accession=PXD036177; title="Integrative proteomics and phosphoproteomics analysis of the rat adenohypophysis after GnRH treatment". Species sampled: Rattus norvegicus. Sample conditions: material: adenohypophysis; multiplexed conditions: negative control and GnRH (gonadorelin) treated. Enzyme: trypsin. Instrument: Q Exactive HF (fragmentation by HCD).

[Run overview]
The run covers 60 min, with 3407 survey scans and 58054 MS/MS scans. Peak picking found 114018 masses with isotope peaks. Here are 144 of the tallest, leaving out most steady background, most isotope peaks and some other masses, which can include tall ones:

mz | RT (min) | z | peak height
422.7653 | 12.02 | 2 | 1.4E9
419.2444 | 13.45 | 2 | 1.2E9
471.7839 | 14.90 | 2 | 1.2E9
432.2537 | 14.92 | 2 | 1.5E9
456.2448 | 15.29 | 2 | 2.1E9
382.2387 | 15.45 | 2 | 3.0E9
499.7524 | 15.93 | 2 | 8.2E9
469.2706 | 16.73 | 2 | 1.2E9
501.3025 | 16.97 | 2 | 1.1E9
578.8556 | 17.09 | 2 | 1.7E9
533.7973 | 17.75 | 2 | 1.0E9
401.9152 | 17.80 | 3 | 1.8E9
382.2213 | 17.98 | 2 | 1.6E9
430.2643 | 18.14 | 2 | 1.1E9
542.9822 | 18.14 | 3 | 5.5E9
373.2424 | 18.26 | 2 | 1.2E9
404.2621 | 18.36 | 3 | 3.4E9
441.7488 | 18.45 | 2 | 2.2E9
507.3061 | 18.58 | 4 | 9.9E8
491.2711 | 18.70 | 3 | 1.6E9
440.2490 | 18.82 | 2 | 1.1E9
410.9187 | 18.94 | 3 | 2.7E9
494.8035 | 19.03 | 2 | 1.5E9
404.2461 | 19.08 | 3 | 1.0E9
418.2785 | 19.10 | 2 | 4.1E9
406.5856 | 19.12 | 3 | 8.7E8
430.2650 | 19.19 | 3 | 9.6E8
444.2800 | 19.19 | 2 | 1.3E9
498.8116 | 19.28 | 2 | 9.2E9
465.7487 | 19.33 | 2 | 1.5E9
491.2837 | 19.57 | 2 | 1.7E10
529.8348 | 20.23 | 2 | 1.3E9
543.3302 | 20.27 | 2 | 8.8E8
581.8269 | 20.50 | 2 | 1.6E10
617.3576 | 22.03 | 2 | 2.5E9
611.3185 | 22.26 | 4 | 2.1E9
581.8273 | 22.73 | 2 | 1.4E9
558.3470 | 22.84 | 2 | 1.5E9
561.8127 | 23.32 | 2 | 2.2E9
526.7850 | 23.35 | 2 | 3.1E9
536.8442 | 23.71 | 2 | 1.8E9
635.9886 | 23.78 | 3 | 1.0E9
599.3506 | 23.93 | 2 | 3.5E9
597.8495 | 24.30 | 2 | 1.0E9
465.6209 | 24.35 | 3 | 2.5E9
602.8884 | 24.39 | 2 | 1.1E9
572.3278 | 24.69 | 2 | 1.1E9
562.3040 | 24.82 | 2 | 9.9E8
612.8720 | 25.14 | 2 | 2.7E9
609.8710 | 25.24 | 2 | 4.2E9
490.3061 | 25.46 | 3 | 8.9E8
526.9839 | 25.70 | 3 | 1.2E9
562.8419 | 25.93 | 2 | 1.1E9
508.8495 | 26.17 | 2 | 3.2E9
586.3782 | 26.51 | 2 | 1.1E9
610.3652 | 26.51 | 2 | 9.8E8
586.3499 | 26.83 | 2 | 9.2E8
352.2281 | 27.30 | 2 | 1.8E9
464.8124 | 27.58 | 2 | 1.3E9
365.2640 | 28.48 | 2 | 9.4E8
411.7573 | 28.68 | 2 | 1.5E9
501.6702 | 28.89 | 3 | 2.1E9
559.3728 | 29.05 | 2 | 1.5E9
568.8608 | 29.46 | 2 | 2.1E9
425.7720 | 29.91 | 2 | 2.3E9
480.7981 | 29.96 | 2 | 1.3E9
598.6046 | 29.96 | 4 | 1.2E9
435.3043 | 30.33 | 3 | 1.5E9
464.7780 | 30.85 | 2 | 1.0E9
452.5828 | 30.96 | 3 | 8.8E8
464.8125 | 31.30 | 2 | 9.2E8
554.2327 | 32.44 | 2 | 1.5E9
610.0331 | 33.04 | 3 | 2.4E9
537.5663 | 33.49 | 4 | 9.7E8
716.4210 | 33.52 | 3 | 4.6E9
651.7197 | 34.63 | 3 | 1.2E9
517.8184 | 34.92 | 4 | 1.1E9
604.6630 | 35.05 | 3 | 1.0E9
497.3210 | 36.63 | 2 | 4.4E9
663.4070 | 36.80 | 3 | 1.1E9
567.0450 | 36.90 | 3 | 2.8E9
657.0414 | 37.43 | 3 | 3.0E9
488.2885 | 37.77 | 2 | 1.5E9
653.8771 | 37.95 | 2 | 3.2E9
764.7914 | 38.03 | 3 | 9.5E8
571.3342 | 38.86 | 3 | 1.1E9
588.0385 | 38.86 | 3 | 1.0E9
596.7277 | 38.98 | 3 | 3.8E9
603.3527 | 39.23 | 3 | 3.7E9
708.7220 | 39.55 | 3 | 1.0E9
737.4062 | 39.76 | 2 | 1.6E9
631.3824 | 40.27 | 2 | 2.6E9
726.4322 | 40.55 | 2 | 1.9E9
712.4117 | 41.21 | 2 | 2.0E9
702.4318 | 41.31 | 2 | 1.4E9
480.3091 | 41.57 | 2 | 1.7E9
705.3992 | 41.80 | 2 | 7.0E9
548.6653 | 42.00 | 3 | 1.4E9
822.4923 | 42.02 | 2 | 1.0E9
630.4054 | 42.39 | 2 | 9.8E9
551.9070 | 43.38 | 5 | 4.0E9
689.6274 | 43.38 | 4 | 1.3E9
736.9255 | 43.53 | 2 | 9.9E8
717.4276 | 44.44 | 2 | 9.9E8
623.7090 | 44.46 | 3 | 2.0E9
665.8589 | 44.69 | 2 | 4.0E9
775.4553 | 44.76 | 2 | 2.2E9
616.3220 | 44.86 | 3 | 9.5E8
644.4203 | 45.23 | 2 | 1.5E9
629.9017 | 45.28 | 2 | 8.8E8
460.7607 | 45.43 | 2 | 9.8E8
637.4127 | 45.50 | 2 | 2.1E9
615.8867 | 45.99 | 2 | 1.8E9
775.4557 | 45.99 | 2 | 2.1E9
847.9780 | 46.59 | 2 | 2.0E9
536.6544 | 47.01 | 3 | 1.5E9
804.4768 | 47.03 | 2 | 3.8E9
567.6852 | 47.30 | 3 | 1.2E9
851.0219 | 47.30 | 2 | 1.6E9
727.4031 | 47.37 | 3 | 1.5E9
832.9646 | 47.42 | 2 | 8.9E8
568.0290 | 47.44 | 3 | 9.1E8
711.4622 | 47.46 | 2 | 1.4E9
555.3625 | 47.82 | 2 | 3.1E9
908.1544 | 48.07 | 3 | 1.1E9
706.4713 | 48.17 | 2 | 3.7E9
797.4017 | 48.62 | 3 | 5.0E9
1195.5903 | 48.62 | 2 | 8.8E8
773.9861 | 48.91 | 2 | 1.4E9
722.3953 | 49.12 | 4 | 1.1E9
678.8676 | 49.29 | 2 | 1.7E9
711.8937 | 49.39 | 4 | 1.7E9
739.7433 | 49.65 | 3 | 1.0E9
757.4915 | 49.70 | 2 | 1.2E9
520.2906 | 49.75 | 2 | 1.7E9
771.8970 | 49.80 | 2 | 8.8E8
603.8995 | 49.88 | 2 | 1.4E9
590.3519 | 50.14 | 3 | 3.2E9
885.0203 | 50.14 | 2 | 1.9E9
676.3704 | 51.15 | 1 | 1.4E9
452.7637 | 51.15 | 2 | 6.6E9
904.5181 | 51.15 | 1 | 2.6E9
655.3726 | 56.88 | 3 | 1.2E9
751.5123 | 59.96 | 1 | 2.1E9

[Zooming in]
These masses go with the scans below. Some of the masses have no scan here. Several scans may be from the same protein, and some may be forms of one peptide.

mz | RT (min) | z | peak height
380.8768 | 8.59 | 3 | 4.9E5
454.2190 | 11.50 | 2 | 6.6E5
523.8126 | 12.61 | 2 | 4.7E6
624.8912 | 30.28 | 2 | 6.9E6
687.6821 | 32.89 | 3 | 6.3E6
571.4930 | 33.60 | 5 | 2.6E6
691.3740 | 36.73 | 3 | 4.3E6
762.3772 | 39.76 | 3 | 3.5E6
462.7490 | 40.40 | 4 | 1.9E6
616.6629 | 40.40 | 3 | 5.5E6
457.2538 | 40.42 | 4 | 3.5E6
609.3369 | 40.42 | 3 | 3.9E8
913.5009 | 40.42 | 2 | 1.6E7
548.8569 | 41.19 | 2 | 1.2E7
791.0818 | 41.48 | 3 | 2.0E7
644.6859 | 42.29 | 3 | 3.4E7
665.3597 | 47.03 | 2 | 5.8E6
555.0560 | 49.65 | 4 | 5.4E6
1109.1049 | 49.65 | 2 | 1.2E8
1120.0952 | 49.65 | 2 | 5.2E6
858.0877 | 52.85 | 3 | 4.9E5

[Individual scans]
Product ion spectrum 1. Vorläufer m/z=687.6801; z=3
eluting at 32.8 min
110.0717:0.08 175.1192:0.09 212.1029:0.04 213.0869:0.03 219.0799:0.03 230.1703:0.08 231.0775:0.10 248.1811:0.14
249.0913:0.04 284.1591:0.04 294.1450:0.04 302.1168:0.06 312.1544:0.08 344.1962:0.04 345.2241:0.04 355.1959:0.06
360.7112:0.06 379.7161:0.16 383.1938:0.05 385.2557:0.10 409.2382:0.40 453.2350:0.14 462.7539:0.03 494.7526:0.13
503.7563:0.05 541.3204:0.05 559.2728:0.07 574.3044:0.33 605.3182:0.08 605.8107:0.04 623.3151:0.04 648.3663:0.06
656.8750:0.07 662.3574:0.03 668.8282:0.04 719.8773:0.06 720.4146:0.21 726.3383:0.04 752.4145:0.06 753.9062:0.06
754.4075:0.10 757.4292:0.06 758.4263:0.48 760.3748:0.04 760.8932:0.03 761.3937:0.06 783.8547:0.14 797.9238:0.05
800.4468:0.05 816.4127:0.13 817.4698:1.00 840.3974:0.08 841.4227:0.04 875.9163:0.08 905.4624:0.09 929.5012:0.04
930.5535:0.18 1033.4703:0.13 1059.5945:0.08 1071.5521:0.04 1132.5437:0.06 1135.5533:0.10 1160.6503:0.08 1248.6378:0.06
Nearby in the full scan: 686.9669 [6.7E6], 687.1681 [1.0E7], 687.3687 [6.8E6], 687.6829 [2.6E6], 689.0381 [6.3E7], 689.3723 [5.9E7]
Marked peaks:
175.1192  y1 +R
345.2241  y3 +VA
623.3151  y5 +YD
760.3748  y6 +H
1033.4703  y9 +GSE
1132.5437  y10 +V
605.3182  b3 +(+229.16)-IM(+15.99)D
816.4127  b5 +PN
929.5012  b6 +I
541.3204  b3-CH4SO
752.4145  b5-CH4SO
110.0717  Imm-H
230.1703  intact tag
Sequences that fit: {"(+229.16)-IM(+15.99)DPNIVGSEHYDVAR": "very likely, 90%"}
Source protein: ATP synthase F(1) complex catalytic subunit beta, mitochondrial (Atp5f1b, P10719)

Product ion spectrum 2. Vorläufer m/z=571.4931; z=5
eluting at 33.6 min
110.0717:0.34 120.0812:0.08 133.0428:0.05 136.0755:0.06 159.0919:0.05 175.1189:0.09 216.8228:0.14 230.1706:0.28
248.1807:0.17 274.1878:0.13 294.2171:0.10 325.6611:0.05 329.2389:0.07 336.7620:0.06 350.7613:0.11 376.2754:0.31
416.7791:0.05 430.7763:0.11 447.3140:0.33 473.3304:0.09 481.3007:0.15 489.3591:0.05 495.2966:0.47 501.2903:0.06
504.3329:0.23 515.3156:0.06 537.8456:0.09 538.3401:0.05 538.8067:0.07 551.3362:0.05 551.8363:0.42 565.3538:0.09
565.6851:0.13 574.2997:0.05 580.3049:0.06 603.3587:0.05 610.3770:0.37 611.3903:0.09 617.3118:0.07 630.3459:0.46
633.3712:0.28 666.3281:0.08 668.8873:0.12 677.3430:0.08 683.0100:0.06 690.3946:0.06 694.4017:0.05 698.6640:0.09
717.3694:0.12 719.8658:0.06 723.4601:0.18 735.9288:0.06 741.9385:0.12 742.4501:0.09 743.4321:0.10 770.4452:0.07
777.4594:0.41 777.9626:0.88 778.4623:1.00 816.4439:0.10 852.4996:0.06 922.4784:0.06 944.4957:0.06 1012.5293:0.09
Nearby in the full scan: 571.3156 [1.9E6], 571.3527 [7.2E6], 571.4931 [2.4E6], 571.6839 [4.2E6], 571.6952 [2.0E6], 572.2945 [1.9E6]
Marked peaks:
175.1189  y1 +R
580.3049  y4 +EYL
717.3694  y5 +H
816.4439  y6 +V
944.4957  y7 +Q
574.2997  y14^3+
617.3118  y15^3+ +E
666.3281  y16^3+ +M(+15.99)
329.2389  b1 +(+229.16)-V
515.3156  b2 +W
630.3459  b3 +D
743.4321  b4 +L
110.0717  Imm-H
136.0755  Imm-Y
159.0919  Imm-W
230.1706  intact tag
Sequences that fit: {"(+229.16)-VWDLNM(+15.99)EGRPVETHQVHEYLR": "near certain, 99%"}
Source protein: a variant or close relative of Serine/threonine-protein phosphatase 2A 55 kDa regulatory subunit B alpha isoform (Ppp2r2a, P36876)

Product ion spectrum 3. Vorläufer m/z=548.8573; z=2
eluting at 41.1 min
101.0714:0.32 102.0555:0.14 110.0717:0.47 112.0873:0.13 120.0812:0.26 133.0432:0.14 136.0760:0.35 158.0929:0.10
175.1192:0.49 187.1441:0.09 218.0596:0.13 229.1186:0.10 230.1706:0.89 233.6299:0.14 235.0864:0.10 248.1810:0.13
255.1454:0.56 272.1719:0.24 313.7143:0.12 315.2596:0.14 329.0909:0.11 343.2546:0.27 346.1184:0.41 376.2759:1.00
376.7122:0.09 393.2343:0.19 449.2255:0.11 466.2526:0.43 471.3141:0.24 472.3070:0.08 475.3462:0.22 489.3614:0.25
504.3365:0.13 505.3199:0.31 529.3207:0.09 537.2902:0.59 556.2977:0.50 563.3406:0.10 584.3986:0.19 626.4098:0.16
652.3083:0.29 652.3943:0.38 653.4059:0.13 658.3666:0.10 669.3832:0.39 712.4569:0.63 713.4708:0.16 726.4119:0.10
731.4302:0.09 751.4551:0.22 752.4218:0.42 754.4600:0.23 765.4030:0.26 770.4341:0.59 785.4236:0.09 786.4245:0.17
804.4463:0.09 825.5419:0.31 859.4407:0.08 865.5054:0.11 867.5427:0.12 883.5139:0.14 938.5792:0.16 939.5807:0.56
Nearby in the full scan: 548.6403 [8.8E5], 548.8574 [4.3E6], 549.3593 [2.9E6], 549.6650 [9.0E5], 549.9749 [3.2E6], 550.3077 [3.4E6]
Marked peaks:
175.1192  y1 +R
272.1719  y2 +P
754.4600  y6
343.2546  b1 +(+229.16)-L
471.3141  b2 +Q
584.3986  b3 +L
712.4569  b4 +Q
825.5419  b5 +I
158.0929  y1-NH3
255.1454  y2-NH3
315.2596  a1
101.0714  Imm-Q
112.0873  Imm-R-NH3
230.1706  intact tag
Sequences that fit: {"(+229.16)-LQLQIPR": "near certain, 99%"}
Source protein: Proteasome activator complex subunit 1 (Psme1, Q63797)

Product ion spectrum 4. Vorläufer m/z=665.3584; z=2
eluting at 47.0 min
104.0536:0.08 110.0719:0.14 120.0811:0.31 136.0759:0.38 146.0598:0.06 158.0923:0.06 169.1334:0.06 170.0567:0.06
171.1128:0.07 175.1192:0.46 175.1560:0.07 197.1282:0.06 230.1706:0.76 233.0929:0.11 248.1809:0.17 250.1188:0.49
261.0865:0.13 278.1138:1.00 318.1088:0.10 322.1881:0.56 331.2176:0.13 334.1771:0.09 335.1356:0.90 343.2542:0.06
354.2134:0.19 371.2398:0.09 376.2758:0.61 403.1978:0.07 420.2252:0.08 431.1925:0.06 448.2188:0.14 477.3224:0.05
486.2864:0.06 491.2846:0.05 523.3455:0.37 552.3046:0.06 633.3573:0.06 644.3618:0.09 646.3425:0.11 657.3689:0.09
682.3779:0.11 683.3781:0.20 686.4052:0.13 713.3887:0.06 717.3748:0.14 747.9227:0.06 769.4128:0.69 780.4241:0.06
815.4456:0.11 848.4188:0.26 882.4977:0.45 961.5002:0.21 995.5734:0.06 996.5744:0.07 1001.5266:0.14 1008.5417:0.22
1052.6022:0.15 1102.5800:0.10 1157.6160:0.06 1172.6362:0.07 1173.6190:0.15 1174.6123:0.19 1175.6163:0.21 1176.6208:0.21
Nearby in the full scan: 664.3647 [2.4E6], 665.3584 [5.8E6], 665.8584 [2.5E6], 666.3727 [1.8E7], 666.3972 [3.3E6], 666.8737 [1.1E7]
Marked peaks:
175.1192  y1 +R
322.1881  y2 +F
486.2864  b2 +(+229.16)-QQ
633.3573  b3 +F
780.4241  b4 +F
1008.5417  b6 +ID
158.0923  y1-NH3
120.0811  Imm-F
230.1706  intact tag
Sequences that fit: {"(+229.16)-QQFFIDFR": "toss-up, 55%"}
Source protein: Inhibin beta B chain (Inhbb, P17491), if the peptide is right

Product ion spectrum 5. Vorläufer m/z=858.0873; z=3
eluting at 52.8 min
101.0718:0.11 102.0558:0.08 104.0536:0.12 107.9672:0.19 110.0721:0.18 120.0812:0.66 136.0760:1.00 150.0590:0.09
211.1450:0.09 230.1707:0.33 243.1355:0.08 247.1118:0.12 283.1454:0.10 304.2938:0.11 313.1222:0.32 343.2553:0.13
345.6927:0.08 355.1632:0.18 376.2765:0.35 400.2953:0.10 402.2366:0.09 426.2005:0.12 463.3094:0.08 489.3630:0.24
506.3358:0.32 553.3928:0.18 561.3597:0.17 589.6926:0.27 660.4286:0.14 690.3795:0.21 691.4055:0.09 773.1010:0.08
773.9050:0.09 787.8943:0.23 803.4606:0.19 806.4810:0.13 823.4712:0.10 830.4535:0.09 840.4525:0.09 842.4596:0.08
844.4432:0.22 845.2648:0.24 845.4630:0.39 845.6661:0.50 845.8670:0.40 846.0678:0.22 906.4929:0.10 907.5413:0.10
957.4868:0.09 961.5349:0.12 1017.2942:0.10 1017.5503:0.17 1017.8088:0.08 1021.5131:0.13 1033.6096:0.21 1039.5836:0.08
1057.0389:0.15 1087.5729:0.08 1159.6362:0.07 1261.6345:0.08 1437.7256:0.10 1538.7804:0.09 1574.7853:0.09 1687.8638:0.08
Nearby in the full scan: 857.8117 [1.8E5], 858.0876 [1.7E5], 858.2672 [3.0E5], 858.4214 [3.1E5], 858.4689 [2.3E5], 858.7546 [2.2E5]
Marked peaks:
150.0590  y1 +M
313.1222  y2 +Y
690.3795  b4
803.4606  b5 +I
1159.6362  b9
1437.7256  b11 +YD
1574.7853  b12 +H
787.8943  b12^2+
1687.8638  b13 +L
844.4432  b13^2+
957.4868  b15^2+ +PE
1021.5131  b16^2+ +Q
1057.0389  b17^2+ +A
355.1632  int(PEQ)
426.2005  int(PEQA)
101.0718  Imm-Q
102.0558  Imm-E
104.0536  Imm-M
110.0721  Imm-H
120.0812  Imm-F
136.0760  Imm-Y
230.1707  intact tag
Sequences that fit: {"(+229.16)-GFQQILAGDYDHLPEQAFYM": "near certain, 99%"}
Source protein: ATP synthase F(1) complex catalytic subunit beta, mitochondrial (Atp5f1b, P10719)

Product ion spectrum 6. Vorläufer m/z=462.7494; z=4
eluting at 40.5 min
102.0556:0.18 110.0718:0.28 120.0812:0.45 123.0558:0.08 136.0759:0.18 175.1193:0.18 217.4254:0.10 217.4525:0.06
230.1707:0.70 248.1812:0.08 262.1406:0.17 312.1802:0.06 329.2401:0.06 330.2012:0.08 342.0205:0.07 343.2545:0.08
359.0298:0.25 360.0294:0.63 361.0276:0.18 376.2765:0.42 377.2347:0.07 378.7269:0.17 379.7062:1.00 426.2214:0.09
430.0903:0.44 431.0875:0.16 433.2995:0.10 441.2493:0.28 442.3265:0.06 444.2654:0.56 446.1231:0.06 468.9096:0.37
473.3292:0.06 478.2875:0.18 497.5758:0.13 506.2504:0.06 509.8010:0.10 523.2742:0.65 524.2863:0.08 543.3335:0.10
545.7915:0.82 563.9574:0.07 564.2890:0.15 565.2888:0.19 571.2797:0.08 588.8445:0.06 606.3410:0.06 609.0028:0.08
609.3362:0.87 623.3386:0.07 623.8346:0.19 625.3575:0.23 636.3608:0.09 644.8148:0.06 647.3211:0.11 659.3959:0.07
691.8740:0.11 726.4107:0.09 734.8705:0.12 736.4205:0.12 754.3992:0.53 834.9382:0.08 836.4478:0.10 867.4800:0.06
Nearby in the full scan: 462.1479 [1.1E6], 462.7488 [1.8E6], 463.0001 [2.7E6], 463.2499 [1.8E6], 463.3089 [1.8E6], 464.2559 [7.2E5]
Marked peaks:
376.2765  y1 +K(+229.16)
623.3386  y3 +C(+57.02)S
736.4205  y4 +L
468.9096  y9^3+
329.2401  b1 +(+229.16)-V
444.2654  b2 +D
543.3335  b3 +V
571.2797  y7-NH3^2+
644.8148  y8-NH3^2+
102.0556  Imm-E
120.0812  Imm-F
230.1707  intact tag
Sequences that fit: {"(+229.16)-VDVFREDLC(+57.02)SK(+229.16), carrying a sodium ion in place of a proton (+21.982 Da) at an undetermined site": "very likely, 90%"}
Source protein: Proteasome activator complex subunit 1 (Psme1, Q63797)

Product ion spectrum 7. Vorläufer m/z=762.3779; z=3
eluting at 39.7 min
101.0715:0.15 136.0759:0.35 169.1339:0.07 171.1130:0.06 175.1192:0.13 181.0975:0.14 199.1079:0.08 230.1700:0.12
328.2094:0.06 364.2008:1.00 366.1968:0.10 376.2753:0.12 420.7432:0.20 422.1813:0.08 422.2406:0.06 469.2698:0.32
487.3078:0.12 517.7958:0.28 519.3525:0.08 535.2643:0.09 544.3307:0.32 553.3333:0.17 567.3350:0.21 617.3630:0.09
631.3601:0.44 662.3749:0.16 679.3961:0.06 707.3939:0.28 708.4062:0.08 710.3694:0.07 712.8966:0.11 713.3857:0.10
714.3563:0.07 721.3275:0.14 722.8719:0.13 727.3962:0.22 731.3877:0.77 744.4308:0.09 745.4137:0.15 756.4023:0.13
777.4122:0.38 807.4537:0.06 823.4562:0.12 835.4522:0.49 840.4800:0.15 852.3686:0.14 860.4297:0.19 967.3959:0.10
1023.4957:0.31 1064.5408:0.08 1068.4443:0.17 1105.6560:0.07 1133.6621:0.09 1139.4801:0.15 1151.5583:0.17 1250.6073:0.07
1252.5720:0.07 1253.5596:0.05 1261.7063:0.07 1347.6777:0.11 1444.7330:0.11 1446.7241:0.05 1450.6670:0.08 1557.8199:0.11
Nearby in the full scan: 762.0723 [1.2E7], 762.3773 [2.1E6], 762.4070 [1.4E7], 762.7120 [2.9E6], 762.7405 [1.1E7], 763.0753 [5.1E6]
Marked peaks:
175.1192  y1 +R
721.3275  y6
852.3686  y7 +M
967.3959  y8 +D
1068.4443  y9 +T
1139.4801  y10 +A
1252.5720  y11 +L
1450.6670  y13 +PT
487.3078  b3 +(+229.16)-SAV
544.3307  b4 +G
707.3939  b5 +Y
835.4522  b6 +Q
679.3961  a5
807.4537  a6
101.0715  Imm-Q
136.0759  Imm-Y
230.1700  intact tag
Sequences that fit: {"(+229.16)-SAVGYQPTLATDMGTMQER": "near certain, 99%"}
Source protein: ATP synthase F(1) complex catalytic subunit beta, mitochondrial (Atp5f1b, P10719)

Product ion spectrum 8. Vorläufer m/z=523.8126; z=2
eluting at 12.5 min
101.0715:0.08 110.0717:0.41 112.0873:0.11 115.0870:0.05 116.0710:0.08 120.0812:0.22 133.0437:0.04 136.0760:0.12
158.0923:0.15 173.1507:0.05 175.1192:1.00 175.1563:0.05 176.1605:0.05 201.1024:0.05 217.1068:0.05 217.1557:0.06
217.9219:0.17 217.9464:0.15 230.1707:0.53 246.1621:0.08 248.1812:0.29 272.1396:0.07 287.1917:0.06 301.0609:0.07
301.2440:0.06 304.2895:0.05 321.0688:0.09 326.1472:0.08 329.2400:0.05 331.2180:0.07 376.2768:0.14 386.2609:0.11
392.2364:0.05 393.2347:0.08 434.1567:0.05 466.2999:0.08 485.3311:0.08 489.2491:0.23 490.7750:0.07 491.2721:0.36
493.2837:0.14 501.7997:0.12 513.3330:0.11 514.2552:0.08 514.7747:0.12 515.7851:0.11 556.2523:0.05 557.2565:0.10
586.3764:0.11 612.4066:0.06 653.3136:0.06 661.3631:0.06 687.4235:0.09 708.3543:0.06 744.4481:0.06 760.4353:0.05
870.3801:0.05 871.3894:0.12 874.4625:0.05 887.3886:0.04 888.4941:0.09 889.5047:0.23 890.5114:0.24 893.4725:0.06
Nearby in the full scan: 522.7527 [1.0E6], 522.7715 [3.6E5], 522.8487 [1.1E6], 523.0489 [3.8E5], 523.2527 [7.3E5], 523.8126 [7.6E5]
Marked peaks:
175.1192  y1 +R
661.3631  y6
760.4353  y7 +V
287.1917  b1 +(+229.16)-G
386.2609  b2 +V
485.3311  b3 +V
586.3764  b4 +T
687.4235  b5 +T
744.4481  b6 +G
158.0923  y1-NH3
101.0715  Imm-Q
112.0873  Imm-R-NH3
230.1707  intact tag
Sequences that fit: {"(+229.16)-GVVTTGQR": "near certain, 99%"}
Source protein: Prostaglandin F2 receptor negative regulator (Ptgfrn, Q62786)

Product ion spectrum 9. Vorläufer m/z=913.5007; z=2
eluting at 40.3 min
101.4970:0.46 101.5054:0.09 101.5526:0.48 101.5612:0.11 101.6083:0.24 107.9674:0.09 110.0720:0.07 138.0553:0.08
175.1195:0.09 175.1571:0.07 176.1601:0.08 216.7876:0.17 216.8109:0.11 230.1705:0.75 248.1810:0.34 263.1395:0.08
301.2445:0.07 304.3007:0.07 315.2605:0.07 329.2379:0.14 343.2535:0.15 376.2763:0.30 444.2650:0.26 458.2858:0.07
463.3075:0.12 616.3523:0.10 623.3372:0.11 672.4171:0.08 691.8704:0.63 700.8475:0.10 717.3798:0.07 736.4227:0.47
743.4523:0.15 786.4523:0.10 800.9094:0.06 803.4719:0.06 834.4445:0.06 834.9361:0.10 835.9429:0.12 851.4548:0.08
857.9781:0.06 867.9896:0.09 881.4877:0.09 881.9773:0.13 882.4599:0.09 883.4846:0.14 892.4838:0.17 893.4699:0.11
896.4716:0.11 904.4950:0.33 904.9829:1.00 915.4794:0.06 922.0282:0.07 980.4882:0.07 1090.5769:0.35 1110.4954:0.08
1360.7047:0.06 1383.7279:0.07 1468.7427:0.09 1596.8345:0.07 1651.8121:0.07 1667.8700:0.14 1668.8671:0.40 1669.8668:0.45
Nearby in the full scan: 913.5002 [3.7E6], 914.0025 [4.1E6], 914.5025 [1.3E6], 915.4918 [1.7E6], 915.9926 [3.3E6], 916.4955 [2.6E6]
Relative to scan 6, the neutral mass is about 21.98 Da lighter. The peaks in common include scan 6's b1, b2, y1, y3 and y4.
Marked peaks:
376.2763  y1 +K(+229.16)
463.3075  y2 +S
623.3372  y3 +C(+57.02)
736.4227  y4 +L
851.4548  y5 +D
980.4882  y6 +E
691.8704  y9^2+ +VFR
329.2379  b1 +(+229.16)-V
444.2650  b2 +D
1090.5769  b7
301.2445  a1
904.4950  prec-H2O^2+
904.9829  prec-NH3^2+
230.1705  intact tag
Sequences that fit: {"(+229.16)-VDVFREDLC(+57.02)SK(+229.16)": "near certain, 99%"}
Source protein: Proteasome activator complex subunit 1 (Psme1, Q63797)

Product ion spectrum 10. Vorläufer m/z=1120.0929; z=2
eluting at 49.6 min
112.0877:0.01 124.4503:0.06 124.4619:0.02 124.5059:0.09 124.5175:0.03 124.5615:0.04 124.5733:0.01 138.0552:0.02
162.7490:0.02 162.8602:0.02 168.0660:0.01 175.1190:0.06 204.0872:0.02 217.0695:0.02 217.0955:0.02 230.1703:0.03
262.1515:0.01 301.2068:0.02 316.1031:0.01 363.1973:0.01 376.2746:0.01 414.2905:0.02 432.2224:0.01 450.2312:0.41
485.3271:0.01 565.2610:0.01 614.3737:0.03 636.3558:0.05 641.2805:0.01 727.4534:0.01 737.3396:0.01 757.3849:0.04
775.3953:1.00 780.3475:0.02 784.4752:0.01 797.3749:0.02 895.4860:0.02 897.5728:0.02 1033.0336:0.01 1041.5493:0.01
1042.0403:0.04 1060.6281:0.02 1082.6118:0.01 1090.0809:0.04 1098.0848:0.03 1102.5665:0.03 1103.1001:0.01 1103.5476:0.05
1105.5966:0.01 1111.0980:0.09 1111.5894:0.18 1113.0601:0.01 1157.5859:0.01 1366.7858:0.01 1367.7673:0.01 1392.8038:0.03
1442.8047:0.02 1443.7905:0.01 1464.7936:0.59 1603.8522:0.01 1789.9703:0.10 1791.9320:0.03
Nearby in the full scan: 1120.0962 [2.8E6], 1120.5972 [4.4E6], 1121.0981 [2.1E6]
Marked peaks: nothing assigned
Sequences that fit: unknown

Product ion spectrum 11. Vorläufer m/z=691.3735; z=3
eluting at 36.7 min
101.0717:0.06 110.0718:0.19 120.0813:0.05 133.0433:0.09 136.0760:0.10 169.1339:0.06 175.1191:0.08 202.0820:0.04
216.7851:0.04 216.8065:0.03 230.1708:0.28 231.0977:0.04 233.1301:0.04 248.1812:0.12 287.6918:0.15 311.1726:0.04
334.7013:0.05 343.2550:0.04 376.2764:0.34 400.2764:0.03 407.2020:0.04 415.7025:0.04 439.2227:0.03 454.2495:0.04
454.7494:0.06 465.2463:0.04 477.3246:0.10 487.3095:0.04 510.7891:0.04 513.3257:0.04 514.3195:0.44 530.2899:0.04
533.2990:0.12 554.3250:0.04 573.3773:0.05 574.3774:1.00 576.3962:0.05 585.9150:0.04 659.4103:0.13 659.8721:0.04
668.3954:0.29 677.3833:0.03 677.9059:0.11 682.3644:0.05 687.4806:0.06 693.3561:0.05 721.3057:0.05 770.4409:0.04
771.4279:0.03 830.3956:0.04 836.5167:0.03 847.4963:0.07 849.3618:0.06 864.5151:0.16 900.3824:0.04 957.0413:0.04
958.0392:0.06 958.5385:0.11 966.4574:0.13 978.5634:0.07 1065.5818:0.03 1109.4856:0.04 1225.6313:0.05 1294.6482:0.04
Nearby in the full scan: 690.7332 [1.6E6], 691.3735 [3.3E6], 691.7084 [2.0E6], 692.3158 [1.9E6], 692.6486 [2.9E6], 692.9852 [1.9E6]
Marked peaks:
376.2764  y1 +K(+229.16)
477.3246  y2 +T
574.3774  y3 +P
287.6918  y3^2+
847.4963  y5 +C(+57.02)I
400.2764  b2 +(+229.16)-GL
514.3195  b3 +N
668.3954  b5 +PG
864.5151  b7 +PV
978.5634  b8 +N
1065.5818  b9 +S
1225.6313  b10 +C(+57.02)
836.5167  a7
202.0820  int(NS)
311.1726  int(PVN)
465.2463  int(PGPVN)
133.0433  Imm-C(cam)
230.1708  intact tag
Sequences that fit: {"(+229.16)-GLNPGPVNSC(+57.02)C(+57.02)IPTK(+229.16)": "near certain, 99%"}
Source protein: Inhibin beta B chain (Inhbb, P17491)
Probable second peptide in the scan: (+229.16)-NWYTGDPYQMYHDR (3+, m/z 692.31): y1 175.1191, b2 530.2899, b3 693.3561, y5 721.3057, b6 966.4574, y8 1109.4856

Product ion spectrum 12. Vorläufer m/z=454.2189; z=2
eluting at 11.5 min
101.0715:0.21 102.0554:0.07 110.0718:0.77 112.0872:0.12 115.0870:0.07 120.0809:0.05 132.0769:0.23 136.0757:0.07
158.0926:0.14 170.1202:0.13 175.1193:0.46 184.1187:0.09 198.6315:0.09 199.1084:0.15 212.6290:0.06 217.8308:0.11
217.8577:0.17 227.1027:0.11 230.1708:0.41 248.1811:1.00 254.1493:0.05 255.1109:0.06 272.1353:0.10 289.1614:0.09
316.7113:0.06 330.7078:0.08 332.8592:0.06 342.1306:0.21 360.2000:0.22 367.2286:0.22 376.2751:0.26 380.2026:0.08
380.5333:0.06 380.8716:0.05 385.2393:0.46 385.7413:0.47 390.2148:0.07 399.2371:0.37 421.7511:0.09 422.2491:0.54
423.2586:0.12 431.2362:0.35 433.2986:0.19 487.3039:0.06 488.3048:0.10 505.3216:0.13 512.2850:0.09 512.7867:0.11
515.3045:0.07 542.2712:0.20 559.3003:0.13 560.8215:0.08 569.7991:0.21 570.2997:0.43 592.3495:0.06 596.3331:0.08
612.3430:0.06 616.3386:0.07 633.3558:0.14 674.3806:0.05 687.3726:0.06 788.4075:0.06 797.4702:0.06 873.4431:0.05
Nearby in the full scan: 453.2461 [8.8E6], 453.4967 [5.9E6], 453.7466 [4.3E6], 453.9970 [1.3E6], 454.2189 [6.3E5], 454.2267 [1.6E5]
Marked peaks: nothing assigned
Sequences that fit: unidentified

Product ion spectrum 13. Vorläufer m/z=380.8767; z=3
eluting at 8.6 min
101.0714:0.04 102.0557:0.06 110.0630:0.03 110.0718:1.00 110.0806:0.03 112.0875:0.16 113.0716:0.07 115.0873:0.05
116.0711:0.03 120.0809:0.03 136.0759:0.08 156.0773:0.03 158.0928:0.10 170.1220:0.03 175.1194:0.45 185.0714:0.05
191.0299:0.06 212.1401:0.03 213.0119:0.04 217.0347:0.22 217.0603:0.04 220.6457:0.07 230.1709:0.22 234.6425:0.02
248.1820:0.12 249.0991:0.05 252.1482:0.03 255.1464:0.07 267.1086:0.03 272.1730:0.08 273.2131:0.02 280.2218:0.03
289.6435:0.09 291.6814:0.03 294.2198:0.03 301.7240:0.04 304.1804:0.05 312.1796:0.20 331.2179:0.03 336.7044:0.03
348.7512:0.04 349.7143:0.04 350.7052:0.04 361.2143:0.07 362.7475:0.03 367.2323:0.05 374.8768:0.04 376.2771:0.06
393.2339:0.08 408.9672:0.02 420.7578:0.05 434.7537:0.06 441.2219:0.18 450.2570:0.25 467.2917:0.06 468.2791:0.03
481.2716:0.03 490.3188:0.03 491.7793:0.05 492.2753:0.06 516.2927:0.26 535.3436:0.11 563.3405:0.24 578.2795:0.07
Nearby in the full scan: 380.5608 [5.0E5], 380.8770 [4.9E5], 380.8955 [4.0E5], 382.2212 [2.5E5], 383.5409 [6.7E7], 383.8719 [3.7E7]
Marked peaks:
175.1194  y1 +R
312.1796  y2 +H
441.2219  y3 +E
578.2795  y4 +H
289.6435  y4^2+
393.2339  b1 +(+229.16)-Y
450.2570  b2 +G
563.3405  b3 +L
350.7052  b4^2+ +H
158.0928  y1-NH3
535.3436  a3
374.8768  prec-H2O^3+
249.0991  int(HE-H2O)
267.1086  int(HE)
102.0557  Imm-E
110.0718  Imm-H
112.0875  Imm-R-NH3
136.0759  Imm-Y
230.1709  intact tag
Sequences that fit: {"(+229.16)-YGLHEHR": "near certain, 99%"}
Source protein: RELT-like protein 2 (Rell2, Q5FVJ4)

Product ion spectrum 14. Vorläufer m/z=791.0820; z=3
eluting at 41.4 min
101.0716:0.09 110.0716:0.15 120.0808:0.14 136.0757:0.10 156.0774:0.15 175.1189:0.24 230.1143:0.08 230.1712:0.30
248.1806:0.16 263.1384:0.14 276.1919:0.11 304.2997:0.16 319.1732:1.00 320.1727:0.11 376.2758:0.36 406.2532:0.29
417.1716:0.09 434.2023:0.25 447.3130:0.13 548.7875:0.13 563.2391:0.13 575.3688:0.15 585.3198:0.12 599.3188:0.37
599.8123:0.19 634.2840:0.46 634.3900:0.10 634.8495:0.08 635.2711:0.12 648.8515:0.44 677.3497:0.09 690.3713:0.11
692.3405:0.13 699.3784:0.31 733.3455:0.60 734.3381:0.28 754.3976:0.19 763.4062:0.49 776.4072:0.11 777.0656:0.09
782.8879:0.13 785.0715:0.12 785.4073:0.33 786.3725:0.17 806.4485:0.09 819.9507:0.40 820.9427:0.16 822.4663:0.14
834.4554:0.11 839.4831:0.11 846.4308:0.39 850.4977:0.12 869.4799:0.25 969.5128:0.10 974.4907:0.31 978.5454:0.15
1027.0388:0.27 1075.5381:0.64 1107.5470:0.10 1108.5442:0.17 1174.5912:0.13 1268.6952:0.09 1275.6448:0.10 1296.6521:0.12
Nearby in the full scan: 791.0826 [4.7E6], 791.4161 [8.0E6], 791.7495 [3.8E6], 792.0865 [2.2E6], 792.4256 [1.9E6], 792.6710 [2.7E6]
Marked peaks:
175.1189  y1 +R
319.1732  y3 +GS
434.2023  y4 +D
563.2391  y5 +E
634.2840  y6 +A
733.3455  y7 +V
846.4308  y8 +L
974.4907  y9 +Q
1075.5381  y10 +T
1174.5912  y11 +V
1275.6448  y12 +T
839.4831  b5
548.7875  b7^2+ +PC(+57.02)
599.3188  b8^2+ +T
648.8515  b9^2+ +V
699.3784  b10^2+ +T
763.4062  b11^2+ +Q
819.9507  b12^2+ +L
869.4799  b13^2+ +V
969.5128  b15^2+ +AE
1027.0388  b16^2+ +D
417.1716  y4-NH3
822.4663  b5-NH3
690.3713  b10-H2O^2+
754.3976  b11-H2O^2+
785.0715  prec-H2O^3+
785.4073  prec-NH3^3+
230.1143  int(TQ)
101.0716  Imm-Q
230.1712  intact tag
Sequences that fit: {"(+229.16)-ERPNLPC(+57.02)TVTQLVAEDGSR": "near certain, 98%"}
Source protein: TraB domain containing (Trabd, A0ABK0M1Y9)

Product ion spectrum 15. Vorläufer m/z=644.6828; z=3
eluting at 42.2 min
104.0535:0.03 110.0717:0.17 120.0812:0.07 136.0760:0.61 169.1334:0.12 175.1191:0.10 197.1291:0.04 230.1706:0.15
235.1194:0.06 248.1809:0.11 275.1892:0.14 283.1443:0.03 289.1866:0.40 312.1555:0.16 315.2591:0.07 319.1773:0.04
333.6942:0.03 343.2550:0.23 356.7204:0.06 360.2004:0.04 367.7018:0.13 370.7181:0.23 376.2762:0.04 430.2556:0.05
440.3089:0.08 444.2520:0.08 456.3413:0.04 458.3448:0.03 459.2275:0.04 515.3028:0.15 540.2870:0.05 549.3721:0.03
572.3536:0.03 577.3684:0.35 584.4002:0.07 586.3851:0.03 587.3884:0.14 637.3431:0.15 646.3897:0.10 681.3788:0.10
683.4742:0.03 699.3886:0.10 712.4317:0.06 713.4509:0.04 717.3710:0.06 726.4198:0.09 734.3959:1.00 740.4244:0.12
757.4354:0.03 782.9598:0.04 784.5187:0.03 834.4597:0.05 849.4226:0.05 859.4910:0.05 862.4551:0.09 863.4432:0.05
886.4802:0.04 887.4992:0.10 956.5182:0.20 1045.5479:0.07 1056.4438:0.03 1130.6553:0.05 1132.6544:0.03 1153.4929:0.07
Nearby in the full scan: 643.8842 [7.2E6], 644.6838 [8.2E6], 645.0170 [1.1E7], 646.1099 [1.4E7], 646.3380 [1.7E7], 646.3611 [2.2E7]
Marked peaks:
175.1191  y1 +R
540.2870  y6
637.3431  y7 +P
319.1773  y7^2+
734.3959  y8 +P
367.7018  y8^2+
849.4226  y9 +D
1045.5479  y11 +PV
343.2550  b1 +(+229.16)-L
440.3089  b2 +P
577.3684  b3 +H
289.1866  b3^2+
740.4244  b4 +Y
370.7181  b4^2+
887.4992  b5 +F
444.2520  b5^2+
717.3710  y8-NH3
315.2591  a1
549.3721  a3
712.4317  a4
169.1334  int(PV-CO)
197.1291  int(PV)
235.1194  int(PH)
312.1555  int(PVD)
459.2275  int(FPVD)
110.0717  Imm-H
120.0812  Imm-F
136.0760  Imm-Y
230.1706  intact tag
Sequences that fit: {"(+229.16)-LPHYFPVDPPGPGGPR": "near certain, 99%"}
Source protein: Mono-ADP ribosylhydrolase 1 (Macrod1, A0A8I6AN55)

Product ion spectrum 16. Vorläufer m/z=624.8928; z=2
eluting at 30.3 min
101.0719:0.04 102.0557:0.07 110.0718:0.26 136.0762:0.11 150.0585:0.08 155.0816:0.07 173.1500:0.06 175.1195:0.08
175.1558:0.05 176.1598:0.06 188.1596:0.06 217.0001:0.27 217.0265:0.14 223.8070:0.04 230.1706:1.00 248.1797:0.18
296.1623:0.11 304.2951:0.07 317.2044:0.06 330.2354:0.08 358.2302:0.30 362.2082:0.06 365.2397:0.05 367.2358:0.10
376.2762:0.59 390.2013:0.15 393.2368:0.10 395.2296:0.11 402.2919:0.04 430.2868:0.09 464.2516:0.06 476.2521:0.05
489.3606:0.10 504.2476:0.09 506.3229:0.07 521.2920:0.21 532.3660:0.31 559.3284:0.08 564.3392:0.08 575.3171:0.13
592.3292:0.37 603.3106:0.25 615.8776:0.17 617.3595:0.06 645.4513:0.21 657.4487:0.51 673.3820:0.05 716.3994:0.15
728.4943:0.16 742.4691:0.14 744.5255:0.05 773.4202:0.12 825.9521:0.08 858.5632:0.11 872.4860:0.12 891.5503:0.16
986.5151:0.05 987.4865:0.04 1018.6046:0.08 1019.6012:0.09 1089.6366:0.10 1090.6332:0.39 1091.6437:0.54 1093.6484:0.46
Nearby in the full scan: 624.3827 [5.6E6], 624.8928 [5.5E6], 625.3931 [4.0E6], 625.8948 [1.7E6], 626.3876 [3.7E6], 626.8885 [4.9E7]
Marked peaks:
376.2762  y1 +K(+229.16)
489.3606  y2 +L
657.4487  y4 +PA
728.4943  y5 +A
891.5503  y6 +Y
358.2302  b1 +(+229.16)-Q
521.2920  b2 +Y
592.3292  b3 +A
330.2354  a1
564.3392  a3
101.0719  Imm-Q
136.0762  Imm-Y
230.1706  intact tag
Sequences that fit: {"(+229.16)-QYAPALK(+229.16)": "very likely, 95%"}
Source protein: Intraflagellar transport protein 70B (Ift70b, B2RYD6)
Probable second peptide in the scan: (+229.16)-C(+57.02)NVIGVK(+229.16) (2+, m/z 624.38): b2 504.2476, y3 532.3660, b3 603.3106, y4 645.4513, b4 716.3994, b5 773.4202, y6 858.5632, b6 872.4860

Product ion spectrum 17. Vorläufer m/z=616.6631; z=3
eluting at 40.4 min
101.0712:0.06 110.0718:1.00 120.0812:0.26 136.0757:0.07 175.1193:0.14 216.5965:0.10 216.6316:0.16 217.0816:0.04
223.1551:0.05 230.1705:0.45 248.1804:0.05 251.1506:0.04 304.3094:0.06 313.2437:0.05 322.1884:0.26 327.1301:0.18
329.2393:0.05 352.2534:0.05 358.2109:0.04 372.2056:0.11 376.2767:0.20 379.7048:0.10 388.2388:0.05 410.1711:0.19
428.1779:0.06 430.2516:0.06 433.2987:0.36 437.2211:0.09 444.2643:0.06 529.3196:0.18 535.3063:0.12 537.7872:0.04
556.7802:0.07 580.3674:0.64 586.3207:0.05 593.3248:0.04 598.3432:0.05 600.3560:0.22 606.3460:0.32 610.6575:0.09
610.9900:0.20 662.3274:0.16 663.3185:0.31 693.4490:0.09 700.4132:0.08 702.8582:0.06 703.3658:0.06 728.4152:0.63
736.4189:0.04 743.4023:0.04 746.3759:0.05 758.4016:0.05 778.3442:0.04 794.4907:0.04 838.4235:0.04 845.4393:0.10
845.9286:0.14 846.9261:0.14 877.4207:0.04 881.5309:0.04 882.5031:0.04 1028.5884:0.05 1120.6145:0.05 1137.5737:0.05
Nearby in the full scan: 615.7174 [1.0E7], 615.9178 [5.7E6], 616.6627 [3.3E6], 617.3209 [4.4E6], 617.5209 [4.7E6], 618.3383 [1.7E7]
Marked peaks:
376.2767  y1 +K(+229.16)
736.4189  y4 +LC(+57.02)S
437.2211  y5^2+ +D(+21.98)
702.8582  y9^2+
329.2393  b1 +(+229.16)-V
444.2643  b2 +D
556.7802  b7^2+
223.1551  y2-H2O^2+
610.6575  prec-H2O^3+
610.9900  prec-NH3^3+
120.0812  Imm-F
230.1705  intact tag
703.3658  y9^2+ isotope
Sequences that fit: {"(+229.16)-VDVFREDLC(+57.02)SK(+229.16) + a sodium ion in place of a proton (+21.982 Da) (site open)": "toss-up, 40%"}
Source protein: Proteasome activator complex subunit 1 (Psme1, Q63797), if the peptide is right

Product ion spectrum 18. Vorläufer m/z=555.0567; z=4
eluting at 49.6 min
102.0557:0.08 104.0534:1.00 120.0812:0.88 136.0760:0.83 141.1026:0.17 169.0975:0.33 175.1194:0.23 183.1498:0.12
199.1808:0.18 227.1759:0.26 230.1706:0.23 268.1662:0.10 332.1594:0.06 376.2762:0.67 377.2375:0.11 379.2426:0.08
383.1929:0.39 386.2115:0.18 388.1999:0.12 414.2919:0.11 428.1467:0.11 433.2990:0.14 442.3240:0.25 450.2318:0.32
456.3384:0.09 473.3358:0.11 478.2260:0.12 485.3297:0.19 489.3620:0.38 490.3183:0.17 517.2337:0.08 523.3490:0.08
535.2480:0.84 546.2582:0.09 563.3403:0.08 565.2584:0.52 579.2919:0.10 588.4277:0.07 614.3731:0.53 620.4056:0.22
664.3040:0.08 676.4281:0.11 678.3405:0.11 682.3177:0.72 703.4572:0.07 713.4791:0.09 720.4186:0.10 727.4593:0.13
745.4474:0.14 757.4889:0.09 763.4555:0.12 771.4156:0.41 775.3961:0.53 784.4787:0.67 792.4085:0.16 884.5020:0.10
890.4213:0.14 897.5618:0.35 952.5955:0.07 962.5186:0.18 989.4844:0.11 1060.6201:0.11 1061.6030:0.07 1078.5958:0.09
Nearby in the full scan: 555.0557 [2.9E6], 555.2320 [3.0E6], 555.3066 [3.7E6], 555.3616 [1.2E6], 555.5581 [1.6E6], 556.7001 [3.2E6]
Marked peaks:
175.1194  y1 +R
450.2318  y4 +STS
565.2584  y5 +D
678.3405  y6 +L
775.3961  y7 +P
388.1999  y7^2+
890.4213  y8 +D
989.4844  y9 +V
579.2919  y11^2+ +PA
414.2919  b2 +(+229.16)-AI
485.3297  b3 +A
614.3731  b4 +E
727.4593  b5 +L
784.4787  b6 +G
897.5618  b7 +I
1060.6201  b8 +Y
268.1662  int(PAV)
332.1594  int(YPA)
383.1929  int(PAVD)
102.0557  Imm-E
136.0760  Imm-Y
230.1706  intact tag
Sequences that fit: {"(+229.16)-AIAELGIYPAVDPLDSTSR": "near certain, 99%"}
Source protein: ATP synthase F(1) complex catalytic subunit beta, mitochondrial (Atp5f1b, P10719)

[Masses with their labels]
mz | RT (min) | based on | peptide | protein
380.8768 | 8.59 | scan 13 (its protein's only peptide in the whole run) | (+229.16)-YGLHEHR | Rell2 (rests on one peptide)
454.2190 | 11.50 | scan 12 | no label | -
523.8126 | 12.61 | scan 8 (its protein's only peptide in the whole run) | (+229.16)-GVVTTGQR | Ptgfrn (rests on one peptide)
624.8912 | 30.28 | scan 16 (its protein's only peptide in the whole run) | (+229.16)-QYAPALK(+229.16) | Ift70b (rests on one peptide)
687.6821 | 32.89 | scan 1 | (+229.16)-IM(+15.99)DPNIVGSEHYDVAR | Atp5f1b
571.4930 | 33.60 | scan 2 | (+229.16)-VWDLNM(+15.99)EGRPVETHQVHEYLR | a variant or close relative of Ppp2r2a
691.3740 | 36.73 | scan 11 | (+229.16)-GLNPGPVNSC(+57.02)C(+57.02)IPTK(+229.16) | Inhbb
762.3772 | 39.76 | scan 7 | (+229.16)-SAVGYQPTLATDMGTMQER | Atp5f1b
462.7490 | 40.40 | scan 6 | (+229.16)-VDVFREDLC(+57.02)SK(+229.16) with a sodium ion in place of a proton (+21.982 Da) (unlocalised) | Psme1
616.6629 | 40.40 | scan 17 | (+229.16)-VDVFREDLC(+57.02)SK(+229.16) + a sodium ion in place of a proton (+21.982 Da) (site open) (only a guess) | Psme1, if the peptide is right
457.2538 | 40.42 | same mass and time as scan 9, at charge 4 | (+229.16)-VDVFREDLC(+57.02)SK(+229.16) | Psme1
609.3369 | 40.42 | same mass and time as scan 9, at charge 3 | (+229.16)-VDVFREDLC(+57.02)SK(+229.16) | Psme1
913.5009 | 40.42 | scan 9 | (+229.16)-VDVFREDLC(+57.02)SK(+229.16) | Psme1
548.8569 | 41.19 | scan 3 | (+229.16)-LQLQIPR | Psme1
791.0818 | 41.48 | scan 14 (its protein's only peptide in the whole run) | (+229.16)-ERPNLPC(+57.02)TVTQLVAEDGSR | Trabd (rests on one peptide)
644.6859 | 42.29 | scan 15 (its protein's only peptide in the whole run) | (+229.16)-LPHYFPVDPPGPGGPR | Macrod1 (rests on one peptide)
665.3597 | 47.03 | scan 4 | (+229.16)-QQFFIDFR (uncertain) | Inhbb, if the peptide is right
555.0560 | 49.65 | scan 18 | (+229.16)-AIAELGIYPAVDPLDSTSR | Atp5f1b
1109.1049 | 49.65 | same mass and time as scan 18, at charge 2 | (+229.16)-AIAELGIYPAVDPLDSTSR | Atp5f1b
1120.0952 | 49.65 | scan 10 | no label | -
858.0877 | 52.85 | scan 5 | (+229.16)-GFQQILAGDYDHLPEQAFYM | Atp5f1b

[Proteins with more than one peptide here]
- Scans 1, 5, 7 and 18: 4 peptides of ATP synthase F(1) complex catalytic subunit beta, mitochondrial (Atp5f1b, P10719). These scans cover residues 327-345, 388-422 and 490-509 of its 529 residues.
- Scans 3, 6 and 9: 2 peptides of Proteasome activator complex subunit 1 (Psme1, Q63797). These scans cover residues 14-24 and 135-141 of its 249 residues. Scan 17 may belong here too.